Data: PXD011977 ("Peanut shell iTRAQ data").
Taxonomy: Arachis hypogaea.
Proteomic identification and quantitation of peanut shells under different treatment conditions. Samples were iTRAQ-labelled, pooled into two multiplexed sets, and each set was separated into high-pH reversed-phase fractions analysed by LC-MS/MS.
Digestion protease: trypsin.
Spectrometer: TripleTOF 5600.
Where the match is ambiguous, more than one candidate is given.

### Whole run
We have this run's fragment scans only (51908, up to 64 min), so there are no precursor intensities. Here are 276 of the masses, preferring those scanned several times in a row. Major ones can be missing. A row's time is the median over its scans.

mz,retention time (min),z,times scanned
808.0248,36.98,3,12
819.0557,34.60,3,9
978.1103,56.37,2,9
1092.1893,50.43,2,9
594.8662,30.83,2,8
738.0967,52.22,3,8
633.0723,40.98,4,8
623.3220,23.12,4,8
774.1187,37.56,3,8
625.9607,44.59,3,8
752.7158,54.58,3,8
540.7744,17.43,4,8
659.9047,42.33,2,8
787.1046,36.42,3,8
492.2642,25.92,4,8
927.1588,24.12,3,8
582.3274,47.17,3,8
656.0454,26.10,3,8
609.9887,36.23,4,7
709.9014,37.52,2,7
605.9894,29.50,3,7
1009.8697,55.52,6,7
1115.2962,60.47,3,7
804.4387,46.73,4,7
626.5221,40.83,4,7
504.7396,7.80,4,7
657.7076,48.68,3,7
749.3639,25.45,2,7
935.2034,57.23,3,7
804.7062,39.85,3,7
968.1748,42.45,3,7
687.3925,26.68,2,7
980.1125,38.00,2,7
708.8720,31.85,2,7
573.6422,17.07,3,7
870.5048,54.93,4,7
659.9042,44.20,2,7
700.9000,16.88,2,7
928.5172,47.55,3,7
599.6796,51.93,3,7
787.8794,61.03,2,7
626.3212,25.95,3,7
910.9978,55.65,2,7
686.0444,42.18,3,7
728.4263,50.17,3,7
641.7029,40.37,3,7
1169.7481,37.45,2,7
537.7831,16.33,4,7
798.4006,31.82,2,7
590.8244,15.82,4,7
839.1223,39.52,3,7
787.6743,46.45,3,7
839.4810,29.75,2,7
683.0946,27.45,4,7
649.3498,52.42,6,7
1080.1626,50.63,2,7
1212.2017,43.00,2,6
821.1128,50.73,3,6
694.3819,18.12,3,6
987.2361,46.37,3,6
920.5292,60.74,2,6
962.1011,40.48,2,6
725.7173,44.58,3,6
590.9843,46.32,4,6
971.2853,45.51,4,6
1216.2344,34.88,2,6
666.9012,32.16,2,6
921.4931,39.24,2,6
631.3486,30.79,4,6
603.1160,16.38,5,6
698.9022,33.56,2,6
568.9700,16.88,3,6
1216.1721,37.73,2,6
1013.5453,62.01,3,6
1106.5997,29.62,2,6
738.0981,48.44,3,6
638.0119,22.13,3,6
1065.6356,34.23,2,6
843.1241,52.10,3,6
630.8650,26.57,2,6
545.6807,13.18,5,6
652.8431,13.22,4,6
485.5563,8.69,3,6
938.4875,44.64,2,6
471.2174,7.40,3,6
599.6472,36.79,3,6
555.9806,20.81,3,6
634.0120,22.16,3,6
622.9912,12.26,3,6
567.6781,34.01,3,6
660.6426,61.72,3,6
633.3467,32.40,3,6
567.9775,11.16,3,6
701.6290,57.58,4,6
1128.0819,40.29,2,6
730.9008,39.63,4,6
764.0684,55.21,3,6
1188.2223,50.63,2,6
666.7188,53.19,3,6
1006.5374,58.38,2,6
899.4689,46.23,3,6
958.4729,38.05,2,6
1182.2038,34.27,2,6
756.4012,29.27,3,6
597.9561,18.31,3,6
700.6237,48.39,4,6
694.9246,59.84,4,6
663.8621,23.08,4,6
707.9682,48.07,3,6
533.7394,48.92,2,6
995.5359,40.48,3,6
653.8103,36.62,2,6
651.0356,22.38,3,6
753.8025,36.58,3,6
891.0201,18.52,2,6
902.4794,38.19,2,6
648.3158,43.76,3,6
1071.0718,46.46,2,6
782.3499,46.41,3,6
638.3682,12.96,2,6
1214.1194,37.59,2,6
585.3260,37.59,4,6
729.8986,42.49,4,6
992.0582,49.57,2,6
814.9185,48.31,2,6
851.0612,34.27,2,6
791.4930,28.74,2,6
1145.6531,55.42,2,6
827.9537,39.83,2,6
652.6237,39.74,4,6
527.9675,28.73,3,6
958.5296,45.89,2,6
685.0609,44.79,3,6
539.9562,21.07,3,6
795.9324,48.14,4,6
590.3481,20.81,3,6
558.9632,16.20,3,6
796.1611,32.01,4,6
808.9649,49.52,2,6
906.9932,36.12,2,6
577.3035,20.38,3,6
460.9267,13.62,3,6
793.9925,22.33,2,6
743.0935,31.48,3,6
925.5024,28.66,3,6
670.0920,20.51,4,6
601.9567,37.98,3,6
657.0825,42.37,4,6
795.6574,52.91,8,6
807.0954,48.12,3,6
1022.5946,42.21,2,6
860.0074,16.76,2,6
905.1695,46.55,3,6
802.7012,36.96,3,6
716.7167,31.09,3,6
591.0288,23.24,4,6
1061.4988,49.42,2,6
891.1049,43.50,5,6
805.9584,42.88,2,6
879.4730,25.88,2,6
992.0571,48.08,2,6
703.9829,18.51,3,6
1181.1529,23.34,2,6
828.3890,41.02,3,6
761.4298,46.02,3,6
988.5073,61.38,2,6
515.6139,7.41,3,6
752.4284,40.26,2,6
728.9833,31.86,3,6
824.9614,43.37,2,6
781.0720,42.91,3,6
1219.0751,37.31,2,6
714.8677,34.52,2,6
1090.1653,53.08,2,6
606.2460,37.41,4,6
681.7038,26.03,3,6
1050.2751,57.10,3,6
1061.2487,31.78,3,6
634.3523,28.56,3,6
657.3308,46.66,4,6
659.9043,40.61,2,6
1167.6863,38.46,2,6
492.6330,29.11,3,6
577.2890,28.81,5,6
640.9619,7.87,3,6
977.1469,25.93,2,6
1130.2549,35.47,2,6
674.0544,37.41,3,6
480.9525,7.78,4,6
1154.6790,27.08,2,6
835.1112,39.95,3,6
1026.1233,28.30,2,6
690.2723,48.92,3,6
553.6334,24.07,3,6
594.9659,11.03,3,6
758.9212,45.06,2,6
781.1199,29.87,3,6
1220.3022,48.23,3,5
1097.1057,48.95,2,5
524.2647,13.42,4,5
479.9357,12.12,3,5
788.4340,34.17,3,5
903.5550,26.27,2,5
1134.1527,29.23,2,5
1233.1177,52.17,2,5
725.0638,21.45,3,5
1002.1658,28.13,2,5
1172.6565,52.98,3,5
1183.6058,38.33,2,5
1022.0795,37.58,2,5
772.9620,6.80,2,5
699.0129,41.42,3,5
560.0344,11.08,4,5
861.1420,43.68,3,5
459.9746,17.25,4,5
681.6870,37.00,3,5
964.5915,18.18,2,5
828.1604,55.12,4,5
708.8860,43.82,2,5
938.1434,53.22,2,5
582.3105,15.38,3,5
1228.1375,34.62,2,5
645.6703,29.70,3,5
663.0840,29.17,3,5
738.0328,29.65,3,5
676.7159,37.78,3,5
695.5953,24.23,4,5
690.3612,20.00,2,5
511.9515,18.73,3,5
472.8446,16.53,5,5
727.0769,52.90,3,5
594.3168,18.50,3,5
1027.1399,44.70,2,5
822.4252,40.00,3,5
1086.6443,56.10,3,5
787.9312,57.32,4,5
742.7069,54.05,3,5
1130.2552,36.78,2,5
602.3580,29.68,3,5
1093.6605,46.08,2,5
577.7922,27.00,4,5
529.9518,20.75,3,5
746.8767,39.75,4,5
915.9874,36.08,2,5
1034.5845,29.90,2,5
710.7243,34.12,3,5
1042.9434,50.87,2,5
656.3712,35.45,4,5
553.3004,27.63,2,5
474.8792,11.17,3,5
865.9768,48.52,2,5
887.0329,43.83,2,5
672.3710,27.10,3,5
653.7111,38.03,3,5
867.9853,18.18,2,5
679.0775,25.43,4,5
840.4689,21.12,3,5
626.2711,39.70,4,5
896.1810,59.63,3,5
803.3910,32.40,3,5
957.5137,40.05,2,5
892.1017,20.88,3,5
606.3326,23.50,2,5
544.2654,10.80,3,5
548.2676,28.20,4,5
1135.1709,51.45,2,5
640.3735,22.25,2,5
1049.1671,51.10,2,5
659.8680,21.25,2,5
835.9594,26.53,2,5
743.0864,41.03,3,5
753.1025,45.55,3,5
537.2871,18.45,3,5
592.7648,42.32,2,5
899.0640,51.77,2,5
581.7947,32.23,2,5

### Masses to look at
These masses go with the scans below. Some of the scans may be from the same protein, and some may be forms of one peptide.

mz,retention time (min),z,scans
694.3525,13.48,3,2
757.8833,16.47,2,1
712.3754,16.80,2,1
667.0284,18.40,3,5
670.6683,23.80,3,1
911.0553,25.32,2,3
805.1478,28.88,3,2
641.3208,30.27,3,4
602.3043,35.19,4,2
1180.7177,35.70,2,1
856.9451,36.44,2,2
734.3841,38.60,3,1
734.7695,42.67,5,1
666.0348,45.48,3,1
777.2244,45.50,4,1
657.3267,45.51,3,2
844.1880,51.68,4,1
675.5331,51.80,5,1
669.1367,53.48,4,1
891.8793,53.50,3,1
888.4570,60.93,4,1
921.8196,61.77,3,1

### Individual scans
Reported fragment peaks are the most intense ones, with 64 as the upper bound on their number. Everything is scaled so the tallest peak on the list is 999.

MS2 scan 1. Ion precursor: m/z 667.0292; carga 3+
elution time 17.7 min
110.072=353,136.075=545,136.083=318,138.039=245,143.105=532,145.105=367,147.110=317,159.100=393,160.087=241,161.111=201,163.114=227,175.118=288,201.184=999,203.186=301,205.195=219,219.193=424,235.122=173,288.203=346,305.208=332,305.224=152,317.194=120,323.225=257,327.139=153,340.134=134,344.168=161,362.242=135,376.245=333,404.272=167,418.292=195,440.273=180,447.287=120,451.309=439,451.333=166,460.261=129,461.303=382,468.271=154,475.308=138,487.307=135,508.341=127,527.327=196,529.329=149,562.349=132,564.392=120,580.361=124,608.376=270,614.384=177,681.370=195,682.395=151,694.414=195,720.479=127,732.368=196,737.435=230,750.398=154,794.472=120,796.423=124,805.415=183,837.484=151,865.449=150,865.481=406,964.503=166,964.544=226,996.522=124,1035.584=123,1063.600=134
Marked peaks:
| m/z | ion |
|---|---|
| 461.303 | b2 |
| 562.349 | y2-H2O |
| 580.361 | y2 |
| 608.376 | b3 |
| 694.414 | y3 |
| 837.484 | a5 |
| 865.481 | b5 |
| 964.544 | b6 |
| 1035.584 | y6 |
| 1063.600 | b7 |
Candidates, best first:
* (+304.21)-VGFEQVVNQNEK(+304.21) (probable, 90%)
Protein: AB hydrolase-1 domain-containing protein (Ahy_B04g072242, A0A444ZMU5)

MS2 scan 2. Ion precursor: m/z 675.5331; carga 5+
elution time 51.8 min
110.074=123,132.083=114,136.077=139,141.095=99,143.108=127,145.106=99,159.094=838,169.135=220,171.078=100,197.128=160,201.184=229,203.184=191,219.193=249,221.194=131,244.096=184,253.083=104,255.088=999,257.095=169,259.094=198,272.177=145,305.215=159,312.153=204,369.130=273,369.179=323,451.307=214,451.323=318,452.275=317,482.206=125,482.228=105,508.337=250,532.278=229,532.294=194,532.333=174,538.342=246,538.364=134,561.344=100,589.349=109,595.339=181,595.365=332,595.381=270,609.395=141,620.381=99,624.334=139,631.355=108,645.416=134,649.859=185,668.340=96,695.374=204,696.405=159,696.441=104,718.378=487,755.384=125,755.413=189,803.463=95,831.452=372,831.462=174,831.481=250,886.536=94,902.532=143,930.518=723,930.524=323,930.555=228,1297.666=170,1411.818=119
Marked peaks:
| m/z | ion |
|---|---|
| 110.074 | imm. H |
| 159.094 | imm. W |
| 312.153 | PVD internal |
| 451.323 | y1 |
| 452.275 | b1 |
| 508.337 | y2 |
| 561.344 | a2 |
| 589.349 | b2 |
| 595.365 | y3 |
| 649.859 | b9++ |
| 668.340 | PVDGLW internal |
| 718.378 | b3 |
| 755.413 | y4 |
| 803.463 | a4 |
| 831.462 | b4 |
| 902.532 | a5 |
| 930.524 | b5 |
Candidates, best first:
* (+304.21)-FHELVPVDGLWIDMNEASNFC(+57.02)SGK(+304.21) (probable, 90%)
Protein: Alpha-xylosidase (Ahy_A05g022241, A0A445D029)

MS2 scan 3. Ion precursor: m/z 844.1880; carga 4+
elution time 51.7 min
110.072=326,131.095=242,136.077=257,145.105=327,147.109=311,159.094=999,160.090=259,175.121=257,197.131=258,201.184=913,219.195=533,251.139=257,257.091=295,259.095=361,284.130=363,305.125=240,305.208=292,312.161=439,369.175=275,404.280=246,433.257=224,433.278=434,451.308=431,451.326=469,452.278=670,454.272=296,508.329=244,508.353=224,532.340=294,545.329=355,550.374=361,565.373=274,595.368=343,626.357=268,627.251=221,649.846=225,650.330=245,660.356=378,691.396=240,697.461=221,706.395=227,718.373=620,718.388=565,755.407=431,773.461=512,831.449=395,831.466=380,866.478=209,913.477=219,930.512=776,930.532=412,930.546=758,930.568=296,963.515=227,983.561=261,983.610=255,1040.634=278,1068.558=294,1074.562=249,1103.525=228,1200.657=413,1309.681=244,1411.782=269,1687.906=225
The same neutral mass as scan 2, at another charge and at about the same time. The peaks in common include scan 2's b1, b3, b4, b5, b9++, y1, y3 and y4.
Marked peaks:
| m/z | ion |
|---|---|
| 110.072 | imm. H |
| 159.094 | imm. W |
| 369.175 | PVDG internal |
| 451.326 | y1 |
| 452.278 | b1 |
| 595.368 | y3 |
| 649.846 | b9++ |
| 706.395 | b10++ |
| 718.388 | b3 |
| 755.407 | y4 |
| 831.466 | b4 |
| 913.477 | b13++ |
| 930.532 | b5 |
| 1103.525 | y7 |
| 1411.782 | b10 |
Candidates, best first:
* (+304.21)-FHELVPVDGLWIDMNEASNFC(+57.02)SGK(+304.21) (probable, 90%)
Protein: Alpha-xylosidase (Ahy_A05g022241, A0A445D029)

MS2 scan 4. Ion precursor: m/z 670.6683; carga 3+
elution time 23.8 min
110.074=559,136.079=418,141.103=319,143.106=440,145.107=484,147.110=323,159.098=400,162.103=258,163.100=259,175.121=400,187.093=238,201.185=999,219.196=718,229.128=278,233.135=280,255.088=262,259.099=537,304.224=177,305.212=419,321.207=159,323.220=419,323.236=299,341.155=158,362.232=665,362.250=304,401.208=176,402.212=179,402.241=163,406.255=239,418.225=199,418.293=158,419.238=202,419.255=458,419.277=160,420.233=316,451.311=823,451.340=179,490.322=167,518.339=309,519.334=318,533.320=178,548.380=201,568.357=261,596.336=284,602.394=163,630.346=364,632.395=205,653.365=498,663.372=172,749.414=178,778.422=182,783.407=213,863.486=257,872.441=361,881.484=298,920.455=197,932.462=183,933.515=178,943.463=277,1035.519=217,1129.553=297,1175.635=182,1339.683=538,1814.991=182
Marked peaks:
| m/z | ion |
|---|---|
| 110.074 | imm. H |
| 175.121 | y1 |
| 305.212 | cleaved tag |
| 362.232 | b1 |
| 402.212 | y3-NH3 |
| 419.238 | y3 |
| 568.357 | a3 |
| 596.336 | b3 |
| 630.346 | y5 |
| 653.365 | b4 |
| 872.441 | y7 |
| 881.484 | b6 |
| 943.463 | y8 |
| 1129.553 | y9 |
Candidates, best first:
* (+304.21)-GPHGLDWANQPNPFR (secure, 99%)
Protein: Nitroreductase domain-containing protein (Ahy_A02g006358, A0A445EA09)

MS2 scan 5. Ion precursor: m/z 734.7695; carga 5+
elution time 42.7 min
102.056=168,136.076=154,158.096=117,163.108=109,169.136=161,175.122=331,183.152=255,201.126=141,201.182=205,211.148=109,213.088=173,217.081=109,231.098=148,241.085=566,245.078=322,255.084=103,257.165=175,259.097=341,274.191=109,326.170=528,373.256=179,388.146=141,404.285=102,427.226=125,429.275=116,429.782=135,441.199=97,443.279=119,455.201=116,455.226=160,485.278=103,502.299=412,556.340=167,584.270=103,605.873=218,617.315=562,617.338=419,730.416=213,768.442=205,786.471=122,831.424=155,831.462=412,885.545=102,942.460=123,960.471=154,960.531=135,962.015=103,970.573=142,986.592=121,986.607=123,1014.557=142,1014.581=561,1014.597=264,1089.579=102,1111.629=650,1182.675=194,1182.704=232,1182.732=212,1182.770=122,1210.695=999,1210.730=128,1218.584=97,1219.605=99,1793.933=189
Marked peaks:
| m/z | ion |
|---|---|
| 102.056 | imm. E |
| 175.122 | y1 |
| 201.126 | IS internal |
| 213.088 | ET-H2O internal |
| 217.081 | DE-CO internal |
| 231.098 | ET internal |
| 245.078 | DE internal |
| 257.165 | y2-NH3 |
| 274.191 | y2 |
| 326.170 | EPV internal |
| 373.256 | y3 |
| 404.285 | b1 |
| 443.279 | b5++ |
| 485.278 | y4-NH3 |
| 502.299 | y4 |
| 617.315 | y5 |
| 730.416 | y6 |
| 768.442 | b11++ |
| 786.471 | b4 |
| 831.462 | y7 |
| 885.545 | b5 |
| 962.015 | b14++ |
| 986.592 | a6 |
| 1014.581 | b6 |
| 1111.629 | b7 |
| 1210.695 | b8 |
| 1218.584 | y10 |
| 1793.933 | b13 |
Candidates, best first:
* (+304.21)-VREPVEPVPLDEEEISAEEEEETIDEVVR (secure, 99%)
Protein: Sigma 54 modulation/S30EA ribosomal protein C-terminal domain-containing protein (Ahy_A10g048942, A0A445B6D1)

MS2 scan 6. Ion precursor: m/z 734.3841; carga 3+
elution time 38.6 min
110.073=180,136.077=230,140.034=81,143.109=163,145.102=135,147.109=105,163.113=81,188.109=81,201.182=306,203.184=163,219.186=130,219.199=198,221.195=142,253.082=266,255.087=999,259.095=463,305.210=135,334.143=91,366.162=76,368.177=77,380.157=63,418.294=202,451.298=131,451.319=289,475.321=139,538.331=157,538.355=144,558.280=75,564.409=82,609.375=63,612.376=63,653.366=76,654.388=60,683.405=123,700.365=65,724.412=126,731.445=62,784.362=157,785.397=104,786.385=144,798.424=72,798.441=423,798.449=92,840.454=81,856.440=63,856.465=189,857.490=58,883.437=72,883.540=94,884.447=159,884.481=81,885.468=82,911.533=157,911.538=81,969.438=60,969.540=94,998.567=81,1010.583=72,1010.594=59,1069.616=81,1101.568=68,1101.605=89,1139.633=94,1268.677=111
Marked peaks:
| m/z | ion |
|---|---|
| 136.077 | imm. Y |
| 451.319 | y1 |
| 475.321 | b2 |
| 538.355 | y2 |
| 856.440 | y5 |
| 969.540 | y6 |
Candidates, best first:
* (+304.21)-GIM(+15.99)YC(+57.02)ALTLAC(+57.02)SSK(+304.21) picked at isotope +2 (favoured, 65%)
Protein: CBS domain-containing protein (Ahy_A03g012241, A0A445DSU6), if the peptide is right

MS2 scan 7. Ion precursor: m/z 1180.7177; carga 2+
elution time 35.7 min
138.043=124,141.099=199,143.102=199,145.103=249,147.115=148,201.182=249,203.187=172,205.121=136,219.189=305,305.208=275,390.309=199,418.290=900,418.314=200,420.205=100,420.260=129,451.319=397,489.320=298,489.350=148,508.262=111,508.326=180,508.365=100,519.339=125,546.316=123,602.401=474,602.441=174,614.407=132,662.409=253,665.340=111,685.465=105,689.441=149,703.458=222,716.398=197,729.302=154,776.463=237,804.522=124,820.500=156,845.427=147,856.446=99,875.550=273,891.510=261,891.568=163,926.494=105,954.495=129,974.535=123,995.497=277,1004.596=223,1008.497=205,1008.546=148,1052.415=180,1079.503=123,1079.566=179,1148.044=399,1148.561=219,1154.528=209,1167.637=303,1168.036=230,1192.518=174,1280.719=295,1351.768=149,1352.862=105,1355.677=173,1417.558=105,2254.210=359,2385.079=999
Marked peaks:
| m/z | ion |
|---|---|
| 305.208 | cleaved tag |
| 390.309 | a1 |
| 418.290 | b1 |
| 451.319 | y1 |
| 519.339 | b2 |
| 614.407 | b3-H2O |
| 662.409 | y3 |
| 689.441 | b4 |
| 776.463 | y4 |
| 820.500 | b5 |
| 891.510 | b6 |
Candidates, best first:
* (+304.21)-ITIGMAPAELAIVNPNK(+304.21) (probable, 90%)
Protein: Amine oxidase (Ahy_B01g055824, A0A445AXA0)

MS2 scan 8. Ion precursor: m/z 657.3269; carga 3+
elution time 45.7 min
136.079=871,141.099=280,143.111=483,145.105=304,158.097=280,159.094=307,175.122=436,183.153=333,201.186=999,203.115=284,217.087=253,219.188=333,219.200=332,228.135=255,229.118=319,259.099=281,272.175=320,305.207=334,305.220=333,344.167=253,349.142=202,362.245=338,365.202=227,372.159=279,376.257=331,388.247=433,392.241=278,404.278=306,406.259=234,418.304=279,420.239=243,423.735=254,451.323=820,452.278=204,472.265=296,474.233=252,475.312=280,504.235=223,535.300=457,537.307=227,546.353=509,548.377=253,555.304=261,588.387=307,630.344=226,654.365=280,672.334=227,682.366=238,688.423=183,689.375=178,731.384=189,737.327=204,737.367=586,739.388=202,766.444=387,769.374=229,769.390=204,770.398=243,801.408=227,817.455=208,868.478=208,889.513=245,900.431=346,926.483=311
Marked peaks:
| m/z | ion |
|---|---|
| 175.122 | y1 |
| 392.241 | b1 |
| 535.300 | y5 |
| 537.307 | b2-H2O |
| 555.304 | b2 |
| 654.365 | b3 |
| 682.366 | y6 |
| 769.390 | y7 |
| 868.478 | y8 |
Candidates, best first:
* (+304.21)-SYVFGEDVSFGGVFR (probable, 85%)
Protein: 3-methyl-2-oxobutanoate dehydrogenase (2-methylpropanoyl-transferring) (Ahy_A05g023037, A0A445D2C3)

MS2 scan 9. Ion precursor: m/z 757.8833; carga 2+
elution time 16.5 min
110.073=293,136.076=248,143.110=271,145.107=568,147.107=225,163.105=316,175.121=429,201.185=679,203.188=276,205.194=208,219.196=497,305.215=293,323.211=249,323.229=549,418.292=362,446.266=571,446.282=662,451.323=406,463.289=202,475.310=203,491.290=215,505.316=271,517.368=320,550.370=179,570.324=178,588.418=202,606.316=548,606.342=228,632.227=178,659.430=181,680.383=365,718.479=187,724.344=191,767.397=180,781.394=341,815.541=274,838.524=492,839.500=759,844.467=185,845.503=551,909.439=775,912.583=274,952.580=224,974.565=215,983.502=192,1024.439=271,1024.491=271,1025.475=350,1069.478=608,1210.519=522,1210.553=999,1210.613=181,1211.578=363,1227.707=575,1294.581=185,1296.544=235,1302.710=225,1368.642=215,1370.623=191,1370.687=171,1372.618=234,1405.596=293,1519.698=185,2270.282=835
Marked peaks:
| m/z | ion |
|---|---|
| 136.076 | imm. Y |
| 175.121 | y1 |
| 446.266 | y4 |
| 463.289 | a1 |
| 491.290 | b1 |
| 606.316 | b2 |
| 781.394 | y7 |
| 909.439 | y8 |
| 1069.478 | b6 |
Candidates, best first:
* (+304.21)-WDQGYDVTAR (secure, 98%)
Protein: Basic secretory protease (Ahy_B09g099976, A0A444XWF7)

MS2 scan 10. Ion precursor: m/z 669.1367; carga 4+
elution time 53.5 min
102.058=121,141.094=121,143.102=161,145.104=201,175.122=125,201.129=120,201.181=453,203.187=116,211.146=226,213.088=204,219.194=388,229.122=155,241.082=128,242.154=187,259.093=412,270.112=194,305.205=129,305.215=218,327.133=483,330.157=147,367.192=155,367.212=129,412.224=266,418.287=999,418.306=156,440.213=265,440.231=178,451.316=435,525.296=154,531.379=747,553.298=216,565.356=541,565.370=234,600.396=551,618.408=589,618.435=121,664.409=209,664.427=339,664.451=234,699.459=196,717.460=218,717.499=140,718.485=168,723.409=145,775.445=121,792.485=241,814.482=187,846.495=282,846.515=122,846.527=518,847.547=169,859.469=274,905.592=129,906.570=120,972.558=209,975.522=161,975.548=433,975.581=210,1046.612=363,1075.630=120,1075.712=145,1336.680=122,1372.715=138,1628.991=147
Marked peaks:
| m/z | ion |
|---|---|
| 440.213 | PDGGL internal |
| 451.316 | y1 |
| 531.379 | b2 |
| 553.298 | PDGGLI internal |
| 565.356 | y2 |
| 600.396 | b3-H2O |
| 618.408 | b3 |
| 664.427 | y3 |
| 699.459 | b4-H2O |
| 792.485 | y4 |
| 814.482 | y13++ |
| 846.527 | b5 |
| 975.581 | b6 |
| 1046.612 | b7 |
| 1372.715 | b11 |
Candidates, best first:
* (+304.21)-LISVEEAPDGGLIGLLQVNK(+304.21) (secure, 99%)
Protein: Alpha-xylosidase (Ahy_A05g022241, A0A445D029)

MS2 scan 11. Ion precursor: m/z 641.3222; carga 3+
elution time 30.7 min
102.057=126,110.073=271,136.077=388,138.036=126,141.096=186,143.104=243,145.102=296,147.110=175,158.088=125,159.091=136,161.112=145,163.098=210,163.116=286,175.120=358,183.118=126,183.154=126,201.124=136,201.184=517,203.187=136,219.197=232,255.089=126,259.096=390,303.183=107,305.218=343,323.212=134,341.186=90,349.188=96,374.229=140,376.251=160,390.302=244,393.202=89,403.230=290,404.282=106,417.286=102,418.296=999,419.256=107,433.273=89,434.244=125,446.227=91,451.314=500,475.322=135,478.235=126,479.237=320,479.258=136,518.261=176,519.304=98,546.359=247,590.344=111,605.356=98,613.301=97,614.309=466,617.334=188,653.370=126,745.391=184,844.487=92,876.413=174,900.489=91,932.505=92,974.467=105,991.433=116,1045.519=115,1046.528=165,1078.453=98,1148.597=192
Marked peaks:
| m/z | ion |
|---|---|
| 175.120 | y1 |
| 390.302 | a1 |
| 403.230 | y3 |
| 418.296 | b1 |
| 518.261 | y4 |
| 617.334 | y5 |
| 745.391 | y6 |
| 876.413 | y7 |
| 991.433 | y8 |
Candidates, best first:
* (+304.21)-IPLSESDMQVDLDR (secure, 99%)
Protein: Chorismate synthase (Ahy_A09g041490, A0A445BCY7)

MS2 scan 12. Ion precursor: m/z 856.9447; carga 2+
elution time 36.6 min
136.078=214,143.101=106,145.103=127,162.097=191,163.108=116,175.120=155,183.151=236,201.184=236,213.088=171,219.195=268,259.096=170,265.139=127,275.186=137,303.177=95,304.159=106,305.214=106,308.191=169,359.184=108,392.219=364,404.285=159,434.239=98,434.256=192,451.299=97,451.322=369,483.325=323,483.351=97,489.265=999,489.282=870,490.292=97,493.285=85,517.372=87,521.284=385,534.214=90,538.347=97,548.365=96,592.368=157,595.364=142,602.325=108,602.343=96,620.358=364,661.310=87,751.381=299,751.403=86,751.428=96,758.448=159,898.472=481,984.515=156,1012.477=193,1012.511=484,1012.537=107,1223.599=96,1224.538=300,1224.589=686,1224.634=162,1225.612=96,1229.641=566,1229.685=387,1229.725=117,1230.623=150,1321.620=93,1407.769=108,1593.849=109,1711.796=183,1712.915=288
Marked peaks:
| m/z | ion |
|---|---|
| 136.078 | imm. Y |
| 305.214 | cleaved tag |
| 392.219 | y3 |
| 434.256 | b1 |
| 489.265 | y4 |
| 493.285 | a2 |
| 521.284 | b2 |
| 592.368 | a3 |
| 602.343 | b3-H2O |
| 620.358 | b3 |
| 751.403 | b4 |
| 898.472 | b5 |
| 984.515 | a6 |
| 1012.511 | b6 |
| 1224.589 | b8 |
| 1321.620 | b9 |
Candidates, best first:
* (+304.21)-ESVMFNPDPPIY (secure, 99%)
Protein: Mitogen-activated protein kinase (Ahy_A04g018111, A0A444ZMP3)

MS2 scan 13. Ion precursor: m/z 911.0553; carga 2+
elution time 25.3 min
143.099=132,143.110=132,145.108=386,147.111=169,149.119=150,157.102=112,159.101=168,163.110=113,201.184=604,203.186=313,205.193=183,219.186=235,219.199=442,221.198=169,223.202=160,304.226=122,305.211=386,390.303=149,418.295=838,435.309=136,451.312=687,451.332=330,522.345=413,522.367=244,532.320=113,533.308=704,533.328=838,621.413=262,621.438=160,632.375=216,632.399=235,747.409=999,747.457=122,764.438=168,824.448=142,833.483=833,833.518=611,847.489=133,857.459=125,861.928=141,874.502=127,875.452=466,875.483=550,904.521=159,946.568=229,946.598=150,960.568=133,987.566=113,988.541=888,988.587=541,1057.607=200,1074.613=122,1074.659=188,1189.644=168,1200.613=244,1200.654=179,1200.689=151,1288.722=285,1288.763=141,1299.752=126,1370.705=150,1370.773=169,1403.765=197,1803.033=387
Marked peaks:
| m/z | ion |
|---|---|
| 390.303 | a1 |
| 418.295 | b1 |
| 451.312 | y1 |
| 522.345 | y2 |
| 533.328 | b2 |
| 621.413 | y3 |
| 632.399 | b3 |
| 747.409 | b4 |
| 833.518 | y5 |
| 847.489 | a5 |
| 857.459 | b5-H2O |
| 875.483 | b5 |
| 946.598 | y6 |
| 960.568 | a6 |
| 988.587 | b6 |
| 1057.607 | y7-NH3 |
| 1074.659 | y7 |
| 1200.654 | b8 |
| 1288.722 | y9 |
| 1370.773 | b10 |
| 1403.765 | y10 |
Candidates, best first:
* (+304.21)-LDVDQLPDVAK(+304.21) (secure, 99%)
Protein: Thioredoxin domain-containing protein (Ahy_B04g073353, A0A444ZQC8)

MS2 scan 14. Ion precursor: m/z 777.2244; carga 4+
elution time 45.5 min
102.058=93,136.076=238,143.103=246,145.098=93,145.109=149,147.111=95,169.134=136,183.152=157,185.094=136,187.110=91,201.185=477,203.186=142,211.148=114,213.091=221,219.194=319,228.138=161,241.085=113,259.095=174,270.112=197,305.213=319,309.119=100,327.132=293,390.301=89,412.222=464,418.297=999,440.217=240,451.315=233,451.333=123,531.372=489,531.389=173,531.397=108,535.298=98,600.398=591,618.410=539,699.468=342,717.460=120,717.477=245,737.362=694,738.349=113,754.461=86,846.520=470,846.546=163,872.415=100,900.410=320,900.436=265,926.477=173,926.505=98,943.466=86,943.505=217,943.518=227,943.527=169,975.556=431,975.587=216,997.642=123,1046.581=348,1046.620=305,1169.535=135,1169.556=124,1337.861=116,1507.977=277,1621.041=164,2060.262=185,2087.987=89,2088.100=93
Against scan 10, this peptide measures about 432.35 Da heavier. The peaks in common include scan 10's b2, b3, b5, b7 and y1.
Marked peaks:
| m/z | ion |
|---|---|
| 305.213 | cleaved tag |
| 390.301 | a1 |
| 418.297 | b1 |
| 451.315 | y1 |
| 531.389 | b2 |
| 600.398 | b3-H2O |
| 618.410 | b3 |
| 699.468 | b4-H2O |
| 717.477 | b4 |
| 846.520 | b5 |
| 975.556 | b6 |
| 997.642 | y3 |
| 1046.620 | b7 |
| 1337.861 | y6 |
| 1507.977 | y8 |
| 1621.041 | y9 |
| 2060.262 | y14 |
Candidates, best first:
* (+304.21)-LISVEEAPDGGLIGLLQVNK(+304.21)K(+304.21) (secure, 99%)
Protein: Alpha-xylosidase (Ahy_A05g022241, A0A445D029)

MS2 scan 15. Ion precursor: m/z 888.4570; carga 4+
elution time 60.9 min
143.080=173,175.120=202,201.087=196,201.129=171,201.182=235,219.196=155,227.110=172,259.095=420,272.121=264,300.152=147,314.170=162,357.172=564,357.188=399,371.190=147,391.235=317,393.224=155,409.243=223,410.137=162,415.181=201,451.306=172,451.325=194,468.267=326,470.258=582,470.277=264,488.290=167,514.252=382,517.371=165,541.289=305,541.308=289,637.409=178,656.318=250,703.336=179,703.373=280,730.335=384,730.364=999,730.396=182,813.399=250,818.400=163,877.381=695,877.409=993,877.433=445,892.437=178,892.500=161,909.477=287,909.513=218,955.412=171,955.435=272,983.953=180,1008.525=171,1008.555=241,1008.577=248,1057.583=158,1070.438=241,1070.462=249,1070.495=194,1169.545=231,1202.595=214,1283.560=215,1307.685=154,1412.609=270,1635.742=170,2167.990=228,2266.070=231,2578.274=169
Marked peaks:
| m/z | ion |
|---|---|
| 175.120 | y1 |
| 272.121 | AEA internal |
| 300.152 | VAE internal |
| 314.170 | EAI internal |
| 357.172 | LEN internal |
| 371.190 | IEQ internal |
| 393.224 | y3 |
| 409.243 | PPLT internal |
| 410.137 | FDM(+15.99) internal |
| 468.267 | b1 |
| 656.318 | y16+++ |
| 730.364 | b3 |
| 813.399 | b4-CH4SO |
| 877.409 | b4 |
| 955.435 | y7 |
| 983.953 | y16++ |
| 1070.462 | y8 |
| 1169.545 | y9 |
| 1283.560 | y10 |
| 1412.609 | y11 |
| 1635.742 | y13-H2O |
| 2266.070 | y19 |
| 2578.274 | b20-H2O |
Candidates, best first:
* (+304.21)-YFDM(+15.99)PPLTVAEAIEQLENVDHDFYAFR (probable, 90%)
Protein: Sigma 54 modulation/S30EA ribosomal protein C-terminal domain-containing protein (Ahy_A10g048942, A0A445B6D1)

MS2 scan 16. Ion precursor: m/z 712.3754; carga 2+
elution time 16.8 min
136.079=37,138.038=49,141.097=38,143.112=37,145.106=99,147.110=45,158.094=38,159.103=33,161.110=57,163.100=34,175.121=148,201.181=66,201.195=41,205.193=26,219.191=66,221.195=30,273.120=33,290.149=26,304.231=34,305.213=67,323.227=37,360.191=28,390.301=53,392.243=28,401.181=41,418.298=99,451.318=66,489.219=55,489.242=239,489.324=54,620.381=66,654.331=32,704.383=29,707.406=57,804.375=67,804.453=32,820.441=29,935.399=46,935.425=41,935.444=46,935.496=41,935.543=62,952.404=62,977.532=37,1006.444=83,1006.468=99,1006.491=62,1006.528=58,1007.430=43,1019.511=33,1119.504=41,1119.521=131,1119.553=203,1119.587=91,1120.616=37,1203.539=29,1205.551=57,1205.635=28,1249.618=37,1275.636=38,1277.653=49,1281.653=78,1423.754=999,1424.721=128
Marked peaks:
| m/z | ion |
|---|---|
| 158.094 | y1-NH3 |
| 175.121 | y1 |
| 273.120 | y2-NH3 |
| 290.149 | y2 |
| 305.213 | cleaved tag |
| 390.301 | a1 |
| 401.181 | y3-NH3 |
| 418.298 | b1 |
| 489.242 | y4 |
| 489.324 | b2 |
| 620.381 | b3 |
| 707.406 | b4 |
| 804.375 | y7 |
| 935.425 | y8 |
| 1006.468 | y9 |
| 1249.618 | b9 |
| 1423.754 | p |
Candidates, best first:
* (+304.21)-IAMSIDAQDR (secure, 99%)
Protein: T-complex protein 1 subunit gamma (Ahy_A05g023824, A0A445D4M0)

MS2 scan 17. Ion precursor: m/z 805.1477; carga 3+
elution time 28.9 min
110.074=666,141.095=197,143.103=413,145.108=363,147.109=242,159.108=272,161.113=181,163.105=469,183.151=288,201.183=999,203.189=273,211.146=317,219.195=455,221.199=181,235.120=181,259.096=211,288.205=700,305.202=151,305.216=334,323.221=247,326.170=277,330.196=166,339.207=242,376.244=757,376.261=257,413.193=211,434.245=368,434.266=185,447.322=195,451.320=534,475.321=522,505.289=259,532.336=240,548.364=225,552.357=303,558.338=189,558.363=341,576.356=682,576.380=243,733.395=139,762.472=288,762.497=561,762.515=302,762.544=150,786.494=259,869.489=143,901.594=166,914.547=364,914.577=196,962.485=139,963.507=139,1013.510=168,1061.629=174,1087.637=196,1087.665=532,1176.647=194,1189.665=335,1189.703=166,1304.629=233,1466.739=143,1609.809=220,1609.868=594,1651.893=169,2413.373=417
Marked peaks:
| m/z | ion |
|---|---|
| 110.074 | imm. H |
| 326.170 | PLD internal |
| 376.244 | b1 |
| 413.193 | FQH internal |
| 447.322 | a2 |
| 451.320 | y1 |
| 475.321 | b2 |
| 548.364 | a3 |
| 552.357 | y2 |
| 558.363 | b3-H2O |
| 576.356 | b3 |
| 762.497 | y4 |
| 786.494 | b5 |
| 914.547 | b6 |
| 1061.629 | b7 |
| 1087.665 | y7 |
| 1189.703 | b8 |
| 1609.868 | y11-H2O |
| 1651.893 | b12 |
| 2413.373 | p |
Candidates, best first:
* (+304.21)-AVTPLQFQHPLDPLTK(+304.21) (secure, 99%)
Protein: Amine oxidase (Ahy_B01g055824, A0A445AXA0)

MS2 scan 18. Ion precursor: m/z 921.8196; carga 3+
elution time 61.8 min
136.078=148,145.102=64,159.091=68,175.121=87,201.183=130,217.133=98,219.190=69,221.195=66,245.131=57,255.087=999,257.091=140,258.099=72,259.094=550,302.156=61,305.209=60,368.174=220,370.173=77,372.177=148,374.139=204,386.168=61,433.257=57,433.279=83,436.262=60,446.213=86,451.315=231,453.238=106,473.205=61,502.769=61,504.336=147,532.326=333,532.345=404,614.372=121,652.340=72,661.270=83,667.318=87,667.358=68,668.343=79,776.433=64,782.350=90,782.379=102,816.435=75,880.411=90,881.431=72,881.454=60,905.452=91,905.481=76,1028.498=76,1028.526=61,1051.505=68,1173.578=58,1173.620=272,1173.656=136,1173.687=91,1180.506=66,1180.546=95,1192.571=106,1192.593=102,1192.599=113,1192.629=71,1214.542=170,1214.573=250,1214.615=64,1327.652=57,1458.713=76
Marked peaks:
| m/z | ion |
|---|---|
| 136.078 | imm. Y |
| 175.121 | y1 |
| 302.156 | MGL internal |
| 374.139 | PM(+15.99)E internal |
| 433.279 | b2 |
| 504.336 | a3 |
| 532.345 | b3 |
| 661.270 | PM(+15.99)EVMG internal |
| 667.358 | y5 |
| 776.433 | b5 |
| 782.379 | y6 |
| 880.411 | y15++ |
| 881.431 | y7 |
| 905.481 | b6 |
| 1028.498 | y8 |
| 1192.599 | b9 |
| 1214.573 | y10 |
| 1327.652 | y11 |
| 1458.713 | y12 |
Candidates, best first:
* (+304.21)-AGVPM(+15.99)EVMGLMLGEFVDEYTVR (secure, 99%)
Protein: MPN domain-containing protein (Ahy_A10g051264, A0A445BC64)

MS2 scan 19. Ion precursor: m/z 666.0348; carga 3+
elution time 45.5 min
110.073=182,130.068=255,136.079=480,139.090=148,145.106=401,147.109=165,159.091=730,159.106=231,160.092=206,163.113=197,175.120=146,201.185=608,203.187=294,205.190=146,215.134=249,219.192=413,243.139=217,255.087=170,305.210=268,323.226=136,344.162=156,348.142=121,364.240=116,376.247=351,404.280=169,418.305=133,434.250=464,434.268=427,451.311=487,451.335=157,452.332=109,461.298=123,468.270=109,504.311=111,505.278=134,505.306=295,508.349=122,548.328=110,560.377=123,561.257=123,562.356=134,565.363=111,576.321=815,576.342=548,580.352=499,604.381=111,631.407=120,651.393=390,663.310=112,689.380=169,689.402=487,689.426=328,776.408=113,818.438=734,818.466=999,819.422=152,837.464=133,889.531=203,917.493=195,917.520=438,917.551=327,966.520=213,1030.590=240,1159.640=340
Marked peaks:
| m/z | ion |
|---|---|
| 159.091 | imm. W |
| 160.092 | imm. W isotope |
| 305.210 | cleaved tag |
| 434.250 | b1 |
| 451.311 | y1 |
| 505.278 | b2 |
| 548.328 | a3 |
| 576.321 | b3 |
| 580.352 | y2 |
| 651.393 | y3 |
| 689.402 | b4 |
| 818.438 | b5 |
| 837.464 | y4 |
| 917.520 | b6 |
| 966.520 | y5 |
| 1030.590 | b7 |
| 1159.640 | b8 |
Candidates, best first:
* (+304.21)-EAALEVIEWAEK(+304.21) (secure, 99%)
Protein: leucine--tRNA ligase (Ahy_B01g056063, A0A445AXX8)

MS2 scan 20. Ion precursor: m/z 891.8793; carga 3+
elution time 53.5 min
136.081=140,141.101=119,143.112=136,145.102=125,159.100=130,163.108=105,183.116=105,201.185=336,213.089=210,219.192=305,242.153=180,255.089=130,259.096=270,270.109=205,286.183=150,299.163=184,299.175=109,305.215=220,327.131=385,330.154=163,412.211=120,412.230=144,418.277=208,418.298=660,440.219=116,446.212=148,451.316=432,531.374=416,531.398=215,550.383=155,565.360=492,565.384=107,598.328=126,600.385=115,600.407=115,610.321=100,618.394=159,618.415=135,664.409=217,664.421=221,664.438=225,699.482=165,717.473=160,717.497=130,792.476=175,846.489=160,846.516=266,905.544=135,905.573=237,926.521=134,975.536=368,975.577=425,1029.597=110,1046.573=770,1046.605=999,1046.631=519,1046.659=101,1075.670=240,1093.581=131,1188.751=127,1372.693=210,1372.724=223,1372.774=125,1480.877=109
The same neutral mass as scan 10, in a different charge state and at about the same time. Recurring here: that scan's b5, b6, b7, b11, y1, y2, y3 and y4.
Marked peaks:
| m/z | ion |
|---|---|
| 270.109 | PDG internal |
| 327.131 | PDGG internal |
| 418.298 | b1 |
| 451.316 | y1 |
| 531.374 | b2 |
| 565.360 | y2 |
| 600.407 | b3-H2O |
| 618.415 | b3 |
| 664.421 | y3 |
| 699.482 | b4-H2O |
| 717.473 | b4 |
| 792.476 | y4 |
| 846.516 | b5 |
| 905.573 | y5 |
| 975.577 | b6 |
| 1046.605 | b7 |
| 1075.670 | y7 |
| 1188.751 | y8 |
| 1372.724 | b11 |
Candidates, best first:
* (+304.21)-LISVEEAPDGGLIGLLQVNK(+304.21) (secure, 99%)
Protein: Alpha-xylosidase (Ahy_A05g022241, A0A445D029)

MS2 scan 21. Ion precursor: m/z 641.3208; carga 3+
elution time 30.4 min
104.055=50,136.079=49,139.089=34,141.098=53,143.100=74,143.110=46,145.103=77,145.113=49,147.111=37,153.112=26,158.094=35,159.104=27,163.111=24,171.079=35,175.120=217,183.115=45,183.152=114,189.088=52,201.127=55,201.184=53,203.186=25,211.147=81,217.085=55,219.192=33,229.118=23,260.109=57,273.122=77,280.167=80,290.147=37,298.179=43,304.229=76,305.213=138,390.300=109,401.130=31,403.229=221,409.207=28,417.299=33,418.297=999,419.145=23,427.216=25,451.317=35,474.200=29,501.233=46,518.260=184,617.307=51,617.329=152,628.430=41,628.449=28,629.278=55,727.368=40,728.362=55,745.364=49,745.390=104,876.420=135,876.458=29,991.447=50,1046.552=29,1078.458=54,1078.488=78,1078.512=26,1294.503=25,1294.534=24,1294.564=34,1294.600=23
The same precursor as scan 11 and at about the same time. Shared peaks include that scan's b1, y1, y3, y4, y5, y6, y7 and y8.
Marked peaks:
| m/z | ion |
|---|---|
| 104.055 | imm. M |
| 158.094 | y1-NH3 |
| 175.120 | y1 |
| 183.152 | PL-CO internal |
| 189.088 | SE-CO internal |
| 211.147 | PL internal |
| 217.085 | SE internal |
| 229.118 | DL internal |
| 260.109 | MQ internal |
| 273.122 | y2-NH3 |
| 280.167 | PLS-H2O internal |
| 290.147 | y2 |
| 298.179 | PLS internal |
| 305.213 | cleaved tag |
| 390.300 | a1 |
| 403.229 | y3 |
| 418.297 | b1 |
| 419.145 | SESD internal |
| 474.200 | DMQV internal |
| 501.233 | y4-NH3 |
| 518.260 | y4 |
| 617.329 | y5 |
| 628.430 | b3 |
| 629.278 | PLSESD internal |
| 727.368 | y6-H2O |
| 728.362 | y6-NH3 |
| 745.390 | y6 |
| 876.420 | y7 |
| 991.447 | y8 |
| 1046.552 | b7 |
| 1078.488 | y9 |
| 1294.564 | y11 |
Candidates, best first:
* (+304.21)-IPLSESDMQVDLDR (secure, 99%)
Protein: Chorismate synthase (Ahy_A09g041490, A0A445BCY7)

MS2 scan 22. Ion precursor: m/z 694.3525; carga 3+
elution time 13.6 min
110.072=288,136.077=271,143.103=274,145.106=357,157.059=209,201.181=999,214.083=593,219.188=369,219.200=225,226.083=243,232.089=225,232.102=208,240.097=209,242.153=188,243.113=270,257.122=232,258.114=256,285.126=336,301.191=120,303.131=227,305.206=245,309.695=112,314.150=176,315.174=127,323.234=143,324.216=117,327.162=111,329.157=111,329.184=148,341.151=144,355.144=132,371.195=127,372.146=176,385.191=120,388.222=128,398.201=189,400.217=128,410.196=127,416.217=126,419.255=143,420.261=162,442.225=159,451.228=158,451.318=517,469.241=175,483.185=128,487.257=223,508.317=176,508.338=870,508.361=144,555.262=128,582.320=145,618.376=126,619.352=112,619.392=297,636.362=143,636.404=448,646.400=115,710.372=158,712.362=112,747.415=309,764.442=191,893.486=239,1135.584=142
Marked peaks:
| m/z | ion |
|---|---|
| 400.217 | b5 |
| 451.318 | y1 |
| 508.338 | y2 |
| 636.404 | y3 |
| 747.415 | y4-NH3 |
| 764.442 | y4 |
| 893.486 | y5 |
| 1135.584 | y7 |
Candidates, best first:
* SAGALAM(+15.99)SLQNQEQQGK(+304.21) (probable, 85%)
Protein: Peptidase S8/S53 domain-containing protein (Ahy_A04g017830, A0A445DC59)

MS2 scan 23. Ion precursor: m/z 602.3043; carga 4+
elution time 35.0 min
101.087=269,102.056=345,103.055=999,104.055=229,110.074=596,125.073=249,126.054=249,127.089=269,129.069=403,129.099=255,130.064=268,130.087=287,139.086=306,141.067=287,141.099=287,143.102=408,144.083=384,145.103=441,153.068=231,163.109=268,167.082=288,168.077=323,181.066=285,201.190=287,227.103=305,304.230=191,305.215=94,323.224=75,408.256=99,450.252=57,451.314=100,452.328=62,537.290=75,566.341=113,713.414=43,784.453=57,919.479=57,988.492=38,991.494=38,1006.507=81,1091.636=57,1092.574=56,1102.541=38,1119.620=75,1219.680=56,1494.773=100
Marked peaks: none
Candidates, best first: not identified

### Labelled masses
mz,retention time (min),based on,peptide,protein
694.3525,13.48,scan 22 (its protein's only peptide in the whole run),SAGALAM(+15.99)SLQNQEQQGK(+304.21),Peptidase S8/S53 domain-containing protein (A0A445DC59) (rests on one peptide)
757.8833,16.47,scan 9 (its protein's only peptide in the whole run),(+304.21)-WDQGYDVTAR,Basic secretory protease (A0A444XWF7) (rests on one peptide)
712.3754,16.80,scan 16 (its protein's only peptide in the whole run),(+304.21)-IAMSIDAQDR,T-complex protein 1 subunit gamma (A0A445D4M0) (rests on one peptide)
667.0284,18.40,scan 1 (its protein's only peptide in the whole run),(+304.21)-VGFEQVVNQNEK(+304.21),AB hydrolase-1 domain-containing protein (A0A444ZMU5) (rests on one peptide)
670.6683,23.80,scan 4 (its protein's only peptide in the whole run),(+304.21)-GPHGLDWANQPNPFR,Nitroreductase domain-containing protein (A0A445EA09) (rests on one peptide)
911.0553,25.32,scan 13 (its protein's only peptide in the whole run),(+304.21)-LDVDQLPDVAK(+304.21),Thioredoxin domain-containing protein (A0A444ZQC8) (rests on one peptide)
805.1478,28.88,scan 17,(+304.21)-AVTPLQFQHPLDPLTK(+304.21),Amine oxidase (A0A445AXA0)
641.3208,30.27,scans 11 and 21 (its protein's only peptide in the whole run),(+304.21)-IPLSESDMQVDLDR,Chorismate synthase (A0A445BCY7) (rests on one peptide)
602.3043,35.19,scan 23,unlabelled,-
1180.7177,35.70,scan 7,(+304.21)-ITIGMAPAELAIVNPNK(+304.21),Amine oxidase (A0A445AXA0)
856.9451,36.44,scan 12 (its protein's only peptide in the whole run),(+304.21)-ESVMFNPDPPIY,Mitogen-activated protein kinase (A0A444ZMP3) (rests on one peptide)
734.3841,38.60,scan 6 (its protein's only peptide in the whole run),(+304.21)-GIM(+15.99)YC(+57.02)ALTLAC(+57.02)SSK(+304.21) picked at isotope +2 (uncertain),"CBS domain-containing protein (A0A445DSU6), if the peptide is right (rests on one peptide)"
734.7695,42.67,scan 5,(+304.21)-VREPVEPVPLDEEEISAEEEEETIDEVVR,Sigma 54 modulation/S30EA ribosomal protein C-terminal domain-containing protein (A0A445B6D1)
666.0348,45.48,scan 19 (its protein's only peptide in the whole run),(+304.21)-EAALEVIEWAEK(+304.21),leucine--tRNA ligase (A0A445AXX8) (rests on one peptide)
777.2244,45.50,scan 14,(+304.21)-LISVEEAPDGGLIGLLQVNK(+304.21)K(+304.21),Alpha-xylosidase (A0A445D029)
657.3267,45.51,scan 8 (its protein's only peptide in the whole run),(+304.21)-SYVFGEDVSFGGVFR,3-methyl-2-oxobutanoate dehydrogenase (2-methylpropanoyl-transferring) (A0A445D2C3) (rests on one peptide)
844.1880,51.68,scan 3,(+304.21)-FHELVPVDGLWIDMNEASNFC(+57.02)SGK(+304.21),Alpha-xylosidase (A0A445D029)
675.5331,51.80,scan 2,(+304.21)-FHELVPVDGLWIDMNEASNFC(+57.02)SGK(+304.21),Alpha-xylosidase (A0A445D029)
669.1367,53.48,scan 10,(+304.21)-LISVEEAPDGGLIGLLQVNK(+304.21),Alpha-xylosidase (A0A445D029)
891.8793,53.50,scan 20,(+304.21)-LISVEEAPDGGLIGLLQVNK(+304.21),Alpha-xylosidase (A0A445D029)
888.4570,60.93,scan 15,(+304.21)-YFDM(+15.99)PPLTVAEAIEQLENVDHDFYAFR,Sigma 54 modulation/S30EA ribosomal protein C-terminal domain-containing protein (A0A445B6D1)
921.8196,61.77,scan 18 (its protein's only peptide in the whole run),(+304.21)-AGVPM(+15.99)EVMGLMLGEFVDEYTVR,MPN domain-containing protein (A0A445BC64) (rests on one peptide)

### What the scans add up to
- Scans 2, 3, 10, 14 and 20: 3 peptides of Alpha-xylosidase (Ahy_A05g022241, A0A445D029). These scans cover residues 38-58 and 458-481 of its 944 residues.
- Scans 5 and 15: 2 peptides of Sigma 54 modulation/S30EA ribosomal protein C-terminal domain-containing protein (Ahy_A10g048942, A0A445B6D1). These scans cover residues 191-219 and 222-248 of its 295 residues.
- Scans 7 and 17: 2 peptides of Amine oxidase (Ahy_B01g055824, A0A445AXA0). These scans cover residues 24-39 and 522-538 of its 674 residues.